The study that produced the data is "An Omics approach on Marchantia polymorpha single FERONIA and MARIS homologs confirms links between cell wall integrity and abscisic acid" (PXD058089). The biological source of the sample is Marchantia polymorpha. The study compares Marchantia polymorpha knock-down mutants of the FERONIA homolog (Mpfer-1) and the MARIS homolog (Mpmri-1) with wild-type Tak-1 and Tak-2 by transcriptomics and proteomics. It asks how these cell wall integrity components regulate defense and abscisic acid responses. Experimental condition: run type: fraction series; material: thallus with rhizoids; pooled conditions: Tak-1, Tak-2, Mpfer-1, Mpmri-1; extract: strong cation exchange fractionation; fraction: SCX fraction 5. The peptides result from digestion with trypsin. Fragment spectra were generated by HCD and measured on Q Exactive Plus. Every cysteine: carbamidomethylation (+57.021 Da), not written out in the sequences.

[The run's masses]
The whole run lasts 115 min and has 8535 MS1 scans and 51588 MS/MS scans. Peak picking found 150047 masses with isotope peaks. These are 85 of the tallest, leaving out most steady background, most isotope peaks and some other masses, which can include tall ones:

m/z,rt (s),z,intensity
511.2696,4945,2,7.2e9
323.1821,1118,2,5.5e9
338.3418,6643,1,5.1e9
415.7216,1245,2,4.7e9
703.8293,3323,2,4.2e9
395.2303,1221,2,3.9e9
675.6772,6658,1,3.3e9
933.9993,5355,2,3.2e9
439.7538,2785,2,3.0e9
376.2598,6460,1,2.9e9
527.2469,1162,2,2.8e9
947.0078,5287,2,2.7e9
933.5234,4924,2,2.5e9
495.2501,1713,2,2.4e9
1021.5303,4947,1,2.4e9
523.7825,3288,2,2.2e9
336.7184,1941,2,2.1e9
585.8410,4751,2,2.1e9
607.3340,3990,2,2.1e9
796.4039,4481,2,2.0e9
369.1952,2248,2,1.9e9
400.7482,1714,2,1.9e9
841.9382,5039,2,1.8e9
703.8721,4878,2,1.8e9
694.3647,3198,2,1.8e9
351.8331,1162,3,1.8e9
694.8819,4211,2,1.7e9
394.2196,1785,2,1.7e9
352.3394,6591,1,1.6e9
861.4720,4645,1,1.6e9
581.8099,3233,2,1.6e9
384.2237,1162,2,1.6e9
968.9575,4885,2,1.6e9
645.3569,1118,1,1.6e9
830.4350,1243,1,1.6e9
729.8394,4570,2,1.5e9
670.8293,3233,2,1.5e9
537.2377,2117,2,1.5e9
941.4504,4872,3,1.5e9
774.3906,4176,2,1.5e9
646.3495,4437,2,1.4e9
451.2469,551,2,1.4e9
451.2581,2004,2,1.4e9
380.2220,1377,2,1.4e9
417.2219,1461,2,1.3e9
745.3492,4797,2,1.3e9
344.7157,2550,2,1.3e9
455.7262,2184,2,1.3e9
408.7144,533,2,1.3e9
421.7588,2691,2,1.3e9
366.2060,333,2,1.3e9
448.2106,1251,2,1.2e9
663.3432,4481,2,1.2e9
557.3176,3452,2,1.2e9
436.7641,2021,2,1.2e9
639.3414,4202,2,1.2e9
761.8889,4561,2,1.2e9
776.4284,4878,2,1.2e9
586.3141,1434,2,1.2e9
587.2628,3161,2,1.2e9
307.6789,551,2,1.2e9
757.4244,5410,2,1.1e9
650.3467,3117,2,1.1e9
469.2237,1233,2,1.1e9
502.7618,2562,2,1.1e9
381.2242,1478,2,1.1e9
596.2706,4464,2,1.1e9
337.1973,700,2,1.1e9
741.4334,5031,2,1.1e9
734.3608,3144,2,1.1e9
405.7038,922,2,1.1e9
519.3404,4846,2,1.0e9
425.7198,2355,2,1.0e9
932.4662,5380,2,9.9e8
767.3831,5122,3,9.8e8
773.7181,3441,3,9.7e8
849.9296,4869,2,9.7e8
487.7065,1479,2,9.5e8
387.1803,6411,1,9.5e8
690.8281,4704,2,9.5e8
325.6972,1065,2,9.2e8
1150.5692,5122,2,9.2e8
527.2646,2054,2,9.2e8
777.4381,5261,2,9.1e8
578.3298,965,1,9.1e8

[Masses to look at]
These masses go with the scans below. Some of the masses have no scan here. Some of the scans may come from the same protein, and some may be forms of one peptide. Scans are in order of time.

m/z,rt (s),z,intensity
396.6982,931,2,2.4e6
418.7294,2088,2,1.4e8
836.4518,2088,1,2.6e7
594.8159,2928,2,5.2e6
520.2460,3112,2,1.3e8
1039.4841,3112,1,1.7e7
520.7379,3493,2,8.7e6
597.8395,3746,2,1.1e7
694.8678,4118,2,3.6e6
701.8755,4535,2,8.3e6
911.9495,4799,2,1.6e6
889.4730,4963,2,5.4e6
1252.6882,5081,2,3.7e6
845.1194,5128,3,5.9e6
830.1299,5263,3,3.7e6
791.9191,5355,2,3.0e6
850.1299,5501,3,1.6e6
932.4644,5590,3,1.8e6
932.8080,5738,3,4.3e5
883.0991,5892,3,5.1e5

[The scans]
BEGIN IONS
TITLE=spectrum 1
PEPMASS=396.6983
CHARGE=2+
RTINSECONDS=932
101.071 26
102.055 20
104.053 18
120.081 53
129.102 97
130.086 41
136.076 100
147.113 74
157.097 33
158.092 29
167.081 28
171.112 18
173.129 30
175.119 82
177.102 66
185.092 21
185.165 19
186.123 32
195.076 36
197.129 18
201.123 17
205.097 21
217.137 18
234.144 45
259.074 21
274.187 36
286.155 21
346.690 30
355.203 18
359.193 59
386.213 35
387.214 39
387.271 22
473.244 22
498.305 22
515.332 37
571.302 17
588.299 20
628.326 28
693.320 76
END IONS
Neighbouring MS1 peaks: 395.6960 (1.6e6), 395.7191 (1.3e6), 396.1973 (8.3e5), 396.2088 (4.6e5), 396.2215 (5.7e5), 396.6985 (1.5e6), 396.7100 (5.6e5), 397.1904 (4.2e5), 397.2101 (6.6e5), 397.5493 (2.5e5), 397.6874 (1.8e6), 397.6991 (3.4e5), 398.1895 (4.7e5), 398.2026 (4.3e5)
Marked peaks: y1+ +K at 147.113 | y3+ +PD at 359.193 | y6+ +GYN at 693.320 | b2+ +VG at 157.097 | y1-NH3+ at 130.086 | a2+ at 129.102 | Y immonium at 136.076
Putative peptide: VGYNPDK [highly likely]

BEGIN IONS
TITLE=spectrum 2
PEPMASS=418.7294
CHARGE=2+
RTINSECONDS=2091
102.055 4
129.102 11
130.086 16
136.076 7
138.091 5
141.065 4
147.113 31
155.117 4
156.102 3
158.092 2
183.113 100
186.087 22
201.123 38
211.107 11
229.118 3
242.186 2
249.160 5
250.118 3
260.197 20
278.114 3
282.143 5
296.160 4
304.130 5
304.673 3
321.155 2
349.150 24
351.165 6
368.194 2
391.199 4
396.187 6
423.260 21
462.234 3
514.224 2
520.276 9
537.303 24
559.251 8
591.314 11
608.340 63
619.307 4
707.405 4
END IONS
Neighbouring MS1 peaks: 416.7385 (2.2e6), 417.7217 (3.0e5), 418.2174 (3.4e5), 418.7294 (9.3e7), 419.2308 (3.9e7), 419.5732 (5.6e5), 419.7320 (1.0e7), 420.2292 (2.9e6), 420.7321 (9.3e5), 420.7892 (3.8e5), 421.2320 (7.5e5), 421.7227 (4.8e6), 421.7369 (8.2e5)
Marked peaks: y1+ +K at 147.113 | y2+ +L at 260.197 | y3+ +Y at 423.260 | y4+ +N at 537.303 | y5+ +A at 608.340 | y5++ at 304.673 | y6+ +V at 707.405 | b2+ +EV at 229.118 | y1-H2O+ at 129.102 | y1-NH3+ at 130.086 | y2-H2O+ at 242.186 | y4-NH3+ at 520.276 | y5-NH3+ at 591.314 | y5-NH3++ at 296.160 | b2-H2O+ at 211.107 | b3-H2O+ at 282.143 | b4-H2O+ at 396.187 | b5-H2O+ at 559.251 | a1+ at 102.055 | a2+ at 201.123 | int AN-CO at 158.092 | int AN at 186.087 | int NY-CO at 250.118 | int NY at 278.114 | int ANY at 349.150 | int NYL at 391.199 | int ANYL at 462.234 | Y immonium at 136.076
Putative peptide: EVANYLK [almost certain]

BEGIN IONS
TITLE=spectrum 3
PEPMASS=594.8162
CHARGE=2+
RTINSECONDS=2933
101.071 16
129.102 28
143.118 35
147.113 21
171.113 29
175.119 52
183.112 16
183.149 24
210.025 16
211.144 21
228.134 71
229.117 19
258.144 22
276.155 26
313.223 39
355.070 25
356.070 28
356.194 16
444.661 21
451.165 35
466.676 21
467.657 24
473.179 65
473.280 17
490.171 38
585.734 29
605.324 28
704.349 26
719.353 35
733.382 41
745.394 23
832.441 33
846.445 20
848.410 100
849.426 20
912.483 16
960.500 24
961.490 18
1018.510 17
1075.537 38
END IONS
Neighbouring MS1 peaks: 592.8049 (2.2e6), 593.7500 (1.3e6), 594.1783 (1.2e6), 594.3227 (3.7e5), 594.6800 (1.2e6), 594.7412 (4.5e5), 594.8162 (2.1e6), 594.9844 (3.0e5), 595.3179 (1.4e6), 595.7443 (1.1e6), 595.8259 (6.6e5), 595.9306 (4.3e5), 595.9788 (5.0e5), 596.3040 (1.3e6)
Marked peaks: y1+ +R at 175.119 | y5+ at 605.324 | y6+ +Q at 733.382 | y7+ +D at 848.410 | y8+ +I at 961.490 | y9+ +G at 1018.510 | y10+ +G at 1075.537 | b2+ +LG at 171.113 | b3+ +G at 228.134 | a2+ at 143.118 | Q immonium at 101.071
Putative peptide: LGGIDQSTIER [almost certain]

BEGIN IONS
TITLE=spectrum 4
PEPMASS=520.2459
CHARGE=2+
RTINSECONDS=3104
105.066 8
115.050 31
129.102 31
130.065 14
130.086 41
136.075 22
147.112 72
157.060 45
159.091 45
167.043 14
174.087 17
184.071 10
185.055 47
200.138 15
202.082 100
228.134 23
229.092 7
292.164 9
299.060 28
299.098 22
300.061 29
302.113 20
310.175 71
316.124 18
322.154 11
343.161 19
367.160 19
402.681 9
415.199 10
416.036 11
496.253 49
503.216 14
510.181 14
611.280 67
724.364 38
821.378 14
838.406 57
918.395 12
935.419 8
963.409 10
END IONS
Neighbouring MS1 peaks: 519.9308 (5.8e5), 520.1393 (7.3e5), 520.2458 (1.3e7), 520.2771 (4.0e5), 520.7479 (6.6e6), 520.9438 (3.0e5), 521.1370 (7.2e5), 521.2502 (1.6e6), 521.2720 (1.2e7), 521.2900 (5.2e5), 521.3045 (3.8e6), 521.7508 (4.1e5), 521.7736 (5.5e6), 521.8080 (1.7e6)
Marked peaks: y1+ +K at 147.112 | y2+ +Y at 310.175 | y3+ +W at 496.253 | y4+ +D at 611.280 | y5+ +L at 724.364 | y6+ +N at 838.406 | b2+ +SN at 202.082 | b3+ +N at 316.124 | y1-H2O+ at 129.102 | y1-NH3+ at 130.086 | y2-H2O+ at 292.164 | y6-NH3+ at 821.378 | y7-NH3+ at 935.419 | b2-H2O+ at 184.071 | b2-NH3+ at 185.055 | b3-NH3+ at 299.098 | a2+ at 174.087 | int NL-CO at 200.138 | int NL at 228.134 | int NN at 229.092 | int DW at 302.113 | int NLD at 343.161 | int LDW at 415.199 | Y immonium at 136.075 | W immonium at 159.091
Putative peptide: SNNLDWYK [almost certain]

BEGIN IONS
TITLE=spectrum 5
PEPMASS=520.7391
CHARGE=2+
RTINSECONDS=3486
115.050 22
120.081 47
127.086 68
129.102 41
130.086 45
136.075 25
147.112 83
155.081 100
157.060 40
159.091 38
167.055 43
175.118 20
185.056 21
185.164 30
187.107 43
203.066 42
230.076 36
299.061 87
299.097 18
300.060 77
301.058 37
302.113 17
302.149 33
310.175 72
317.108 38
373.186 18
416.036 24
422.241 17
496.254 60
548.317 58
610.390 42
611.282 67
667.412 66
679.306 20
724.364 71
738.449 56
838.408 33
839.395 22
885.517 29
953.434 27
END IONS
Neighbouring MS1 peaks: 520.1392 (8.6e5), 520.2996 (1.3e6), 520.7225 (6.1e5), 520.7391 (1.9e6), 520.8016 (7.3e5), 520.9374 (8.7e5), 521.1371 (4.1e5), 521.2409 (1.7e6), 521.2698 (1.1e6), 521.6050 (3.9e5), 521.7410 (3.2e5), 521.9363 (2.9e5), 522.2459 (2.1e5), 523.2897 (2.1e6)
Against scan 4, this peptide measures about 0.99 Da heavier. Shared peaks include that scan's y1+, y2+, y3+, y4+, y5+ and y6+. Shifted by that mass: scan 4's b2+ to 203.066, b3+ to 317.108.
Marked peaks: y1+ +K at 147.112 | y2+ +Y at 310.175 | y3+ +W at 496.254 | y4+ +D at 611.282 | y5+ +L at 724.364 | y6+ +N at 838.408 | y7+ +N[Deamidated] at 953.434 | b2+ +SN[Deamidated] at 203.066 | b3+ +N at 317.108 | y1-H2O+ at 129.102 | y1-NH3+ at 130.086 | b2-H2O+ at 185.056 | b3-H2O+ at 299.097 | Y immonium at 136.075 | W immonium at 159.091
Putative peptide: SN[Deamidated]NLDWYK [highly likely]

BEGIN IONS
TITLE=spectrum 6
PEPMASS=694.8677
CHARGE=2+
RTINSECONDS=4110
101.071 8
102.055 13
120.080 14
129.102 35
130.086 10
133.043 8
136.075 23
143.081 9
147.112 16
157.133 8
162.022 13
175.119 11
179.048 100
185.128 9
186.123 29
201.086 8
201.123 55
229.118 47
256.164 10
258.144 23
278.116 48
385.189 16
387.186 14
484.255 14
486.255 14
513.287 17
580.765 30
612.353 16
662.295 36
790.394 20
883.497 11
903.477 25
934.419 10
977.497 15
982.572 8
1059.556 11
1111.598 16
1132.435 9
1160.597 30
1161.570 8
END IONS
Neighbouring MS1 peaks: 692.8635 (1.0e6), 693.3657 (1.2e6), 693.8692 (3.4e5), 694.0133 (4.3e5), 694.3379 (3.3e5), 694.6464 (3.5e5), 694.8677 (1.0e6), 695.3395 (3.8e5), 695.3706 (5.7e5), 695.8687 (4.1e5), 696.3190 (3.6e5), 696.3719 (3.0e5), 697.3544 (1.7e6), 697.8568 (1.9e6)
Marked peaks: y1+ +C at 179.048 | y2+ +V at 278.116 | y6+ at 662.295 | y7+ +K at 790.394 | y8+ +I at 903.477 | y10+ +GV at 1059.556 | b2+ +VE at 229.118 | b4+ +TG at 387.186 | b5+ +V at 486.255 | a2+ at 201.123 | int TGV at 258.144 | int PGMV at 385.189 | int PGMVV at 484.255 | E immonium at 102.055 | C(cam) immonium at 133.043
Putative peptide: VETGVIKPGMVVC [almost certain]

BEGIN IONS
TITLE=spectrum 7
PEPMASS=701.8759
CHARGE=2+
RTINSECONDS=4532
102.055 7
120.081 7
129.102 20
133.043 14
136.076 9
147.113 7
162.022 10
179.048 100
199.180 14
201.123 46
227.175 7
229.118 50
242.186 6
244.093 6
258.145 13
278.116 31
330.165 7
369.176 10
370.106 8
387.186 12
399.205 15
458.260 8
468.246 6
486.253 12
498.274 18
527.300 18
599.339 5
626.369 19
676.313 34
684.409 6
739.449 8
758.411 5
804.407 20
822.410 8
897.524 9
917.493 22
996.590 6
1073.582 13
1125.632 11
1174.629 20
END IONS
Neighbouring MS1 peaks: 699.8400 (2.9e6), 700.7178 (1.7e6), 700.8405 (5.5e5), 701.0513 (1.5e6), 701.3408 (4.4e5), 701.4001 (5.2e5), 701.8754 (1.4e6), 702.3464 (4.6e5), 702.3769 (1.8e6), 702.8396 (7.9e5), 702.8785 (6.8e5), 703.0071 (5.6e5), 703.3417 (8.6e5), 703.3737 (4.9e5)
Marked peaks: y1+ +C at 179.048 | y2+ +V at 278.116 | y6+ at 676.313 | y7+ +K at 804.407 | y8+ +I at 917.493 | y10+ +GV at 1073.582 | y11+ +T at 1174.629 | b2+ +VE at 229.118 | b3+ +T at 330.165 | b4+ +G at 387.186 | b5+ +V at 486.253 | b6+ +I at 599.339 | b11+ at 1125.632 | b4-H2O+ at 369.176 | b5-H2O+ at 468.246 | a2+ at 201.123 | a5+ at 458.260 | int IK at 242.186 | int TGV at 258.145 | int PGML at 399.205 | int PGMLV at 498.274 | E immonium at 102.055 | C(cam) immonium at 133.043
Putative peptide: VETGVIKPGMLVC [almost certain]

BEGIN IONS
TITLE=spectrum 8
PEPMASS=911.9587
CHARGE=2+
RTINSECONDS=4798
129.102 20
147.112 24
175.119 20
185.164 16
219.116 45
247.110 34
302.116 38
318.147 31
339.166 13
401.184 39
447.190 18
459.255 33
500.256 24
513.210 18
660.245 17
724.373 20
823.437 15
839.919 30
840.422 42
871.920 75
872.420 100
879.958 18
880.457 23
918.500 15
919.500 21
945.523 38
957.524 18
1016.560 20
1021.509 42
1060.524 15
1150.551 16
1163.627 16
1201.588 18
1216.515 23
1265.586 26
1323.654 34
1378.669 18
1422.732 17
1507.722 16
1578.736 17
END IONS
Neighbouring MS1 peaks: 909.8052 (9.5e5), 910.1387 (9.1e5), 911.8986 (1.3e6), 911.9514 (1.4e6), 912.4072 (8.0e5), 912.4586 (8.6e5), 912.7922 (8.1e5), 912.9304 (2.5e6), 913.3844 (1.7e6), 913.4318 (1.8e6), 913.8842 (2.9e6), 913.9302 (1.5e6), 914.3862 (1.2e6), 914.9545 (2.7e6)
Marked peaks: y1+ +K at 147.112 | y9+ at 945.523 | y10+ +A at 1016.560 | y11+ +F at 1163.627 | y12+ +C at 1323.654 | y13+ +V at 1422.732 | b3+ +PGM[Oxidation] at 302.116 | b4+ +V at 401.184 | b5+ +V at 500.256 | y1-H2O+ at 129.102 | prec-CH4SO++ at 879.958 | prec-CH4SO++ 13C at 880.457
Putative peptide: PGM[Oxidation]VVCFAPTGLTTEVK [more likely than not]; or P[Oxidation]GMVVCFAPTGLTTEVK [less likely]

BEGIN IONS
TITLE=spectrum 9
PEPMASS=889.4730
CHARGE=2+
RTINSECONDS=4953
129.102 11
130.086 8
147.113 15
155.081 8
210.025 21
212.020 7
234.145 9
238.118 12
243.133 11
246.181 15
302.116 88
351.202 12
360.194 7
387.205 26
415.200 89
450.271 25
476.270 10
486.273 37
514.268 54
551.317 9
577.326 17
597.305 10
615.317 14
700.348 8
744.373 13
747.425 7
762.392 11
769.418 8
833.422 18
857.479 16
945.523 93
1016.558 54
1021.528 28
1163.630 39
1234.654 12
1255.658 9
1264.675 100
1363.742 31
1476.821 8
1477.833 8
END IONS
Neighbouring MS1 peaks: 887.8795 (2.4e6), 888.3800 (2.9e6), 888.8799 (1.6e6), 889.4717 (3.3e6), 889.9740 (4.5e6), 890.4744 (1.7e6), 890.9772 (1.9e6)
Marked peaks: y1+ +K at 147.113 | y2+ +V at 246.181 | y4+ +TE at 476.270 | y7+ +GLT at 747.425 | y9+ +PT at 945.523 | y10+ +A at 1016.558 | y11+ +F at 1163.630 | y12+ +T at 1264.675 | y13+ +V at 1363.742 | y14+ +L at 1476.821 | b2+ +PG at 155.081 | b3+ +M[Oxidation] at 302.116 | b4+ +L at 415.200 | b5+ +V at 514.268 | b6+ +T at 615.317 | b8+ +FA at 833.422 | y1-H2O+ at 129.102 | y1-NH3+ at 130.086 | b3-CH4SO+ at 238.118 | b4-CH4SO+ at 351.202 | b5-CH4SO+ at 450.271 | b6-CH4SO+ at 551.317 | b6-H2O+ at 597.305 | b7-H2O+ at 744.373 | b8-CH4SO+ at 769.418 | a4+ at 387.205 | a5+ at 486.273 | int M[Oxidation]LV at 360.194 | y14+ 13C at 1477.833
Putative peptide: PGM[Oxidation]LVTFAPTGLTTEVK [highly likely]

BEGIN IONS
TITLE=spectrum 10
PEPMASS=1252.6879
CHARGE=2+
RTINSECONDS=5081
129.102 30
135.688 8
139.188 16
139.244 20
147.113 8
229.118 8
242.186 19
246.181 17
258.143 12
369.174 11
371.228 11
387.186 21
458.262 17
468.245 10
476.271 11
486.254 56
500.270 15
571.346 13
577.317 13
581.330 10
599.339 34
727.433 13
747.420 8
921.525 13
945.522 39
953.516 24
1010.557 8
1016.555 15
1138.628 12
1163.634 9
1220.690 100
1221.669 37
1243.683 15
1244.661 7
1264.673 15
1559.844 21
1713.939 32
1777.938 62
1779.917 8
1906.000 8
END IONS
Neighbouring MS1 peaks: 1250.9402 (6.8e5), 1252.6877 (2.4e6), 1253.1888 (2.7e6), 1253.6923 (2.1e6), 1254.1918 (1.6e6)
Relative to scan 9, this peptide measures about 726.43 Da heavier. The peaks in common include that scan's y1+, y2+, y4+, y7+, y9+, y10+, y11+ and y12+. Moved by the same mass: that scan's b8+ to 1559.844 (b15+ here).
Marked peaks: y1+ +K at 147.113 | y2+ +V at 246.181 | y4+ +TE at 476.271 | y5+ +T at 577.317 | y7+ +GL at 747.420 | y9+ +PT at 945.522 | y10+ +A at 1016.555 | y11+ +F at 1163.634 | y12+ +T at 1264.673 | y17+ at 1777.938 | y18++ +K at 953.516 | y22++ at 1138.628 | b2+ +VE at 229.118 | b4+ +TG at 387.186 | b5+ +V at 486.254 | b6+ +I at 599.339 | b7+ +K at 727.433 | b15+ at 1559.844 | y1-H2O+ at 129.102 | y4-H2O+ at 458.262 | y17-CH4SO+ at 1713.939 | y18-CH4SO++ at 921.525 | b4-H2O+ at 369.174 | b5-H2O+ at 468.245 | b6-H2O+ at 581.330 | a6+ at 571.346 | prec-CH4SO++ at 1220.690 | prec-H2O++ at 1243.683 | int IK at 242.186 | int TGV at 258.143 | int TGVI at 371.228
Putative peptide: VETGVIKPGM[Oxidation]LVTFAPTGLTTEVK [almost certain]

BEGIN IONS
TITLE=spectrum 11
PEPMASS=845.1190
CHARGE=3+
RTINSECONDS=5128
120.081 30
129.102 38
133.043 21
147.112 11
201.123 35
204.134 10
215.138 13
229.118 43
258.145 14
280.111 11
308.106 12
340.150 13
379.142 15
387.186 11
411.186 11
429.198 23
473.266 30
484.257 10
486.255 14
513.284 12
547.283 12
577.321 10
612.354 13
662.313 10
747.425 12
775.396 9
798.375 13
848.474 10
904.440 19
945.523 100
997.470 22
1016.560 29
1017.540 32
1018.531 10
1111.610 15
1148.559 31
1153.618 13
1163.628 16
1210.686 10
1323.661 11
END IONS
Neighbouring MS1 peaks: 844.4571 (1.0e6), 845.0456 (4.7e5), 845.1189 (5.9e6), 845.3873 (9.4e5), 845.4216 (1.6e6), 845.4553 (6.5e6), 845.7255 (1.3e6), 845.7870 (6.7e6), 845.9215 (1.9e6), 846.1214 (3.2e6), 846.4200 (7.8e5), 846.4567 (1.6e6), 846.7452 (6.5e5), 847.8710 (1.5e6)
Against scan 6, the neutral mass is about 1144.61 Da heavier. Shared peaks include that scan's b2+, b4+ and b5+. Moved by the same mass: that scan's y1+ to 1323.661 (y12+ here).
Marked peaks: y1+ +K at 147.112 | y5+ at 577.321 | y7+ +GL at 747.425 | y8+ +T at 848.474 | y9+ +P at 945.523 | y9++ at 473.266 | y10+ +A at 1016.560 | y11+ +F at 1163.628 | y12+ +C at 1323.661 | b2+ +VE at 229.118 | b4+ +TG at 387.186 | b5+ +V at 486.255 | b11+ at 1111.610 | b12+ +V at 1210.686 | y1-H2O+ at 129.102 | a2+ at 201.123 | int LT at 215.138 | int TGV at 258.145 | int CF-CO at 280.111 | int CF at 308.106 | int CFA at 379.142 | int PGMVV at 484.257 | F immonium at 120.081 | C(cam) immonium at 133.043
Putative peptide: VETGVIKPGMVVCFAPTGLTTEVK [almost certain]
Likely interfering peptide: EIDAIMLELDGTQNK (2+, m/z 845.42): b4+ at 429.198 | y5+ at 547.283 | y6+ at 662.313 | y7+ at 775.396 | y8+ at 904.440 | y10+ at 1148.559

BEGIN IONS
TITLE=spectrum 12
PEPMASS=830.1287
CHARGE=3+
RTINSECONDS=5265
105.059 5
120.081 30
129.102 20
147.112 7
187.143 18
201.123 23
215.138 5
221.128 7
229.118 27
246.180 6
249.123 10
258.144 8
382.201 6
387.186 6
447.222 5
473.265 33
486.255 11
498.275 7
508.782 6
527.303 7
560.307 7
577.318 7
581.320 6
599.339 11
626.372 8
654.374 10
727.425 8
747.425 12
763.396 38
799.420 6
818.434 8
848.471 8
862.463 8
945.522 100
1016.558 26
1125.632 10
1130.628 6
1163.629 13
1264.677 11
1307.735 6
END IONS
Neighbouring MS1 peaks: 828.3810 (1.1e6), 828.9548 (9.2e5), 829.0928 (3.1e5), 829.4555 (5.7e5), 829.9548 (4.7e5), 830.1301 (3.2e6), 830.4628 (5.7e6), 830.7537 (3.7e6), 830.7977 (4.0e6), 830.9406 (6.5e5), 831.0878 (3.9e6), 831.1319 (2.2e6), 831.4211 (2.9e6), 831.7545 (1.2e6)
Compared with scan 10, this peptide measures about 16.00 Da lighter. The peaks in common include scan 10's y1+, y2+, y5+, y7+, y9+, y10+, y11+ and y12+. Shifted by that mass, divided by the ion's charge: that scan's y22++ to 1130.628.
Marked peaks: y1+ +K at 147.112 | y2+ +V at 246.180 | y5+ +TTE at 577.318 | y7+ +GL at 747.425 | y8+ +T at 848.471 | y9+ +P at 945.522 | y9++ at 473.265 | y10+ +A at 1016.558 | y10++ at 508.782 | y11+ +F at 1163.629 | y12+ +T at 1264.677 | y22++ at 1130.628 | b2+ +VE at 229.118 | b4+ +TG at 387.186 | b5+ +V at 486.255 | b6+ +I at 599.339 | b11+ at 1125.632 | y1-H2O+ at 129.102 | b13-H2O+ at 1307.735 | b13-H2O++ at 654.374 | a2+ at 201.123 | int LT-CO at 187.143 | int LT at 215.138 | int TF-CO at 221.128 | int TF at 249.123 | int TGV at 258.144 | int PGMLV at 498.275 | F immonium at 120.081
Putative peptide: VETGVIKPGMLVTFAPTGLTTEVK [almost certain]

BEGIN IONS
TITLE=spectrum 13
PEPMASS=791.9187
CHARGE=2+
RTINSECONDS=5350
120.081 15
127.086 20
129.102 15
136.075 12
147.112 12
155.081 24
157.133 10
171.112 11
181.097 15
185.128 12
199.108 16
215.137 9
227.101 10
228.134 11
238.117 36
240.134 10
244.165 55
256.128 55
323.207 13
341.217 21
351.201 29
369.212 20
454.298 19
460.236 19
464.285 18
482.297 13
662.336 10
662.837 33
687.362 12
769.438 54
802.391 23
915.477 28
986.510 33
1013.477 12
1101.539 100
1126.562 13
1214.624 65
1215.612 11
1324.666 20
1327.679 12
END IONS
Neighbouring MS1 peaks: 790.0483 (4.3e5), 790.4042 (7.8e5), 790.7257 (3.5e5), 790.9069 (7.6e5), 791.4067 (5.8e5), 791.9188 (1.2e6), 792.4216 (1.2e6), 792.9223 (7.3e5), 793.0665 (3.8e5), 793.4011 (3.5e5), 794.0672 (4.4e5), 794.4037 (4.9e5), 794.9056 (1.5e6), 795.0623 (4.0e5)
Marked peaks: y1+ +K at 147.112 | y2+ +P at 244.165 | y4+ +SE at 460.236 | y6+ +NI at 687.362 | y7+ +D at 802.391 | y8+ +L at 915.477 | y9+ +A at 986.510 | y10+ +D at 1101.539 | y11+ +L at 1214.624 | b2+ +GP at 155.081 | b3+ +T at 256.128 | b4+ +L at 369.212 | b5+ +L at 482.297 | y1-H2O+ at 129.102 | b3-H2O+ at 238.117 | b4-H2O+ at 351.201 | b5-H2O+ at 464.285 | a2+ at 127.086 | a3+ at 228.134 | a4+ at 341.217 | a5+ at 454.298 | int AL-CO at 157.133 | int PT-CO at 171.112 | int PT-H2O at 181.097 | int AL at 185.128 | int PT at 199.108 | int TL at 215.137 | int EP at 227.101
Putative peptide: GPTLLDALDNISEPK [almost certain]

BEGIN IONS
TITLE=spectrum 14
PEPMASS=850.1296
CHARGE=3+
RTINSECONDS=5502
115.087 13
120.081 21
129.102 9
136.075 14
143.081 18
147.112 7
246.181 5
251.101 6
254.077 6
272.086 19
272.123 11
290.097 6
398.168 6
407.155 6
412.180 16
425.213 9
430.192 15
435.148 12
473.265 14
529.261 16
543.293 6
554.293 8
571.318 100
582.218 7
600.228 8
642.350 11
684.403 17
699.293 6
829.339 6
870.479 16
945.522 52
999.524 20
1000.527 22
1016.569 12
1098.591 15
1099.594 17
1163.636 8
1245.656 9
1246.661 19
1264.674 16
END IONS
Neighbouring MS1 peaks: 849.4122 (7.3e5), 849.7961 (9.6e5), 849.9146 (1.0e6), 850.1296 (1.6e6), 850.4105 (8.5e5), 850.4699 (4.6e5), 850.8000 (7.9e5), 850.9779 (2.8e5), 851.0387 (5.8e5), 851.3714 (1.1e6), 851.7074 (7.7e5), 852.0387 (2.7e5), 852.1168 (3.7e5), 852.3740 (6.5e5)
Marked peaks: y1+ +K at 147.112 | y2+ +V at 246.181 | y9+ at 945.522 | y9++ at 473.265 | y10+ +A at 1016.569 | y11+ +F at 1163.636 | y1-H2O+ at 129.102 | y10-NH3+ at 999.524 | F immonium at 120.081 | y10-NH3+ 13C at 1000.527
Putative peptide: VETGVIKPGMLVCFAPTGLTTEVK picked at isotope +1 [about even]

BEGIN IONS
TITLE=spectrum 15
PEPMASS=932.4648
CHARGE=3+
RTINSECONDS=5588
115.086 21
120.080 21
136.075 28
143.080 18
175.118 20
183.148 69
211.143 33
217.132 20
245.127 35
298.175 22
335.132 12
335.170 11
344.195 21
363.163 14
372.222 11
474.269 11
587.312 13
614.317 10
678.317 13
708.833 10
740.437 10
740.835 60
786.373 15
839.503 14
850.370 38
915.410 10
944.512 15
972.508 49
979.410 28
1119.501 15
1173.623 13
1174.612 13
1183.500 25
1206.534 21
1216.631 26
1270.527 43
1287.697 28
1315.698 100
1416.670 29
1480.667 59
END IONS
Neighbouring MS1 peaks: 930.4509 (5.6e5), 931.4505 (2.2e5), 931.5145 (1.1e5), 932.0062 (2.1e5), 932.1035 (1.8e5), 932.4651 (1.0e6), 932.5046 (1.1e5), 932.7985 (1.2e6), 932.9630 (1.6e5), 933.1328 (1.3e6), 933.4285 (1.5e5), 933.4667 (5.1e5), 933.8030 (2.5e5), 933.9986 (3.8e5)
Marked peaks: none made
Putative peptide: no reliable match

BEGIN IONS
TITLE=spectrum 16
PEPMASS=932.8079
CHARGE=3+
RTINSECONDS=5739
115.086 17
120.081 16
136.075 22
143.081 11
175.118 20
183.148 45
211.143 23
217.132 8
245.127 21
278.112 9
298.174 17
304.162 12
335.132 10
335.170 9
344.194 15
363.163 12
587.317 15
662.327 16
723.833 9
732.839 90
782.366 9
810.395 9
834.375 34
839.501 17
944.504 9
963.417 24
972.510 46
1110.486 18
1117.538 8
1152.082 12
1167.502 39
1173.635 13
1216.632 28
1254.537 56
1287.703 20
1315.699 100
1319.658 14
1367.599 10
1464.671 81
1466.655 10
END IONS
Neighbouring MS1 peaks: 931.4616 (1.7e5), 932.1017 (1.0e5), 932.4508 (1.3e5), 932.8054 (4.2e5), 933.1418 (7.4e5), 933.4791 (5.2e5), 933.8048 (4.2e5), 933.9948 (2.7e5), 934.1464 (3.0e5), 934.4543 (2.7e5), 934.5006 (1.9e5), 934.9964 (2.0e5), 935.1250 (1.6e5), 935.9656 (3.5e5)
Marked peaks: y1+ +R at 175.118 | y2+ +E at 304.162 | y5+ +NMI at 662.327 | y7+ +GD at 834.375 | y8+ +E at 963.417 | y9+ +F at 1110.486 | y10+ +G at 1167.502 | y11+ +S at 1254.537 | y13+ +PI at 1464.671 | y13++ at 732.839 | y14++ +V at 782.366 | y13-H2O++ at 723.833 | b2-NH3+ at 211.143 | b9-NH3+ at 972.510 | b11-NH3+ at 1216.632 | b12-NH3+ at 1315.699 | int PF-CO at 217.132 | int PF at 245.127 | int YN at 278.112 | int PIS at 298.174 | int GYN at 335.132 | int PFV at 344.194 | F immonium at 120.081 | Y immonium at 136.075
Putative peptide: KVGYNADKIPFVPISGFEGDNMIER [highly likely]

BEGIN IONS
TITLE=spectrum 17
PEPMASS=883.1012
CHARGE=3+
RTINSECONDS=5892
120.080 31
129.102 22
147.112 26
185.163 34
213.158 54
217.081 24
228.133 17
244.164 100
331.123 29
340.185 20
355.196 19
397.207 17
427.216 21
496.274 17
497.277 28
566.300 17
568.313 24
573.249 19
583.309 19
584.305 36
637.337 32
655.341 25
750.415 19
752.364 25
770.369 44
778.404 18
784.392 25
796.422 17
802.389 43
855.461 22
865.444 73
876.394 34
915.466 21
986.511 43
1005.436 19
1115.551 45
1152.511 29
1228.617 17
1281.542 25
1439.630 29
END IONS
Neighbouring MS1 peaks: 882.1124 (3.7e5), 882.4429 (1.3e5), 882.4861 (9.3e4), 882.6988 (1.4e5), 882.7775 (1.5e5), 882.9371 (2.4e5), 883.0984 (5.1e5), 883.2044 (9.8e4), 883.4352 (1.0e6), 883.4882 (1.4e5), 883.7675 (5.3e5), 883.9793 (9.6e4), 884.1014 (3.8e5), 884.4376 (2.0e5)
Marked peaks: y1+ +K at 147.112 | y2+ +P at 244.164 | y7+ at 802.389 | y8+ +L at 915.466 | y9+ +A at 986.511 | y10+ +E at 1115.551 | b2+ +SE at 217.081 | b3+ +N at 331.123 | b5+ +LE at 573.249 | y1-H2O+ at 129.102 | y3-H2O+ at 355.196 | int VTEP at 427.216
Putative peptide: SENLEWYEGPTLLEALDNVTEPK [highly likely]

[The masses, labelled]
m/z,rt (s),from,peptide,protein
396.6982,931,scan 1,VGYNPDK,a variant or close relative of isoleucine--tRNA ligase (A0A176WLX9)
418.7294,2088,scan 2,EVANYLK,a variant or close relative of isoleucine--tRNA ligase (A0A176WLX9)
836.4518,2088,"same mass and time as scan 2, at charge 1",EVANYLK,a variant or close relative of isoleucine--tRNA ligase (A0A176WLX9)
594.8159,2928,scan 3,LGGIDQSTIER,a variant or close relative of isoleucine--tRNA ligase (A0A176WLX9)
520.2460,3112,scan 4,SNNLDWYK,a variant or close relative of isoleucine--tRNA ligase (A0A176WLX9)
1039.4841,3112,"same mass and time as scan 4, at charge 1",SNNLDWYK,a variant or close relative of isoleucine--tRNA ligase (A0A176WLX9)
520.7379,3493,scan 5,SN[Deamidated]NLDWYK,a variant or close relative of isoleucine--tRNA ligase (A0A176WLX9)
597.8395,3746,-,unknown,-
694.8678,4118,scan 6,VETGVIKPGMVVC,a variant or close relative of isoleucine--tRNA ligase (A0A176WLX9)
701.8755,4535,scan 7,VETGVIKPGMLVC,a variant or close relative of isoleucine--tRNA ligase (A0A176WLX9)
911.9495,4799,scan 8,PGM[Oxidation]VVCFAPTGLTTEVK (site uncertain),a variant or close relative of isoleucine--tRNA ligase (A0A176WLX9)
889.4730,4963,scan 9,PGM[Oxidation]LVTFAPTGLTTEVK,a variant or close relative of isoleucine--tRNA ligase (A0A176WLX9)
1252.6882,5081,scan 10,VETGVIKPGM[Oxidation]LVTFAPTGLTTEVK,a variant or close relative of isoleucine--tRNA ligase (A0A176WLX9)
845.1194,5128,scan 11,VETGVIKPGMVVCFAPTGLTTEVK,a variant or close relative of isoleucine--tRNA ligase (A0A176WLX9)
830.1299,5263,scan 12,VETGVIKPGMLVTFAPTGLTTEVK,a variant or close relative of isoleucine--tRNA ligase (A0A176WLX9)
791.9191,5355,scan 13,GPTLLDALDNISEPK,a variant or close relative of isoleucine--tRNA ligase (A0A176WLX9)
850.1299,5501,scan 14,VETGVIKPGMLVCFAPTGLTTEVK picked at isotope +1 (uncertain),"a variant or close relative of isoleucine--tRNA ligase (A0A176WLX9), if the peptide is right"
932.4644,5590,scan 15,unknown,-
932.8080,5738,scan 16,KVGYNADKIPFVPISGFEGDNMIER,a variant or close relative of isoleucine--tRNA ligase (A0A176WLX9)
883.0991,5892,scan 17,SENLEWYEGPTLLEALDNVTEPK,a variant or close relative of isoleucine--tRNA ligase (A0A176WLX9)

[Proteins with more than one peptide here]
- Scans 1, 2, 3, 4, 5, 6, 7, 8, 9, 10, 11, 12, 13, 16 and 17: 13 peptides of isoleucine--tRNA ligase (AXG93_4689s1280, A0A176WLX9) or of its close relatives. Scan 14 may belong here too.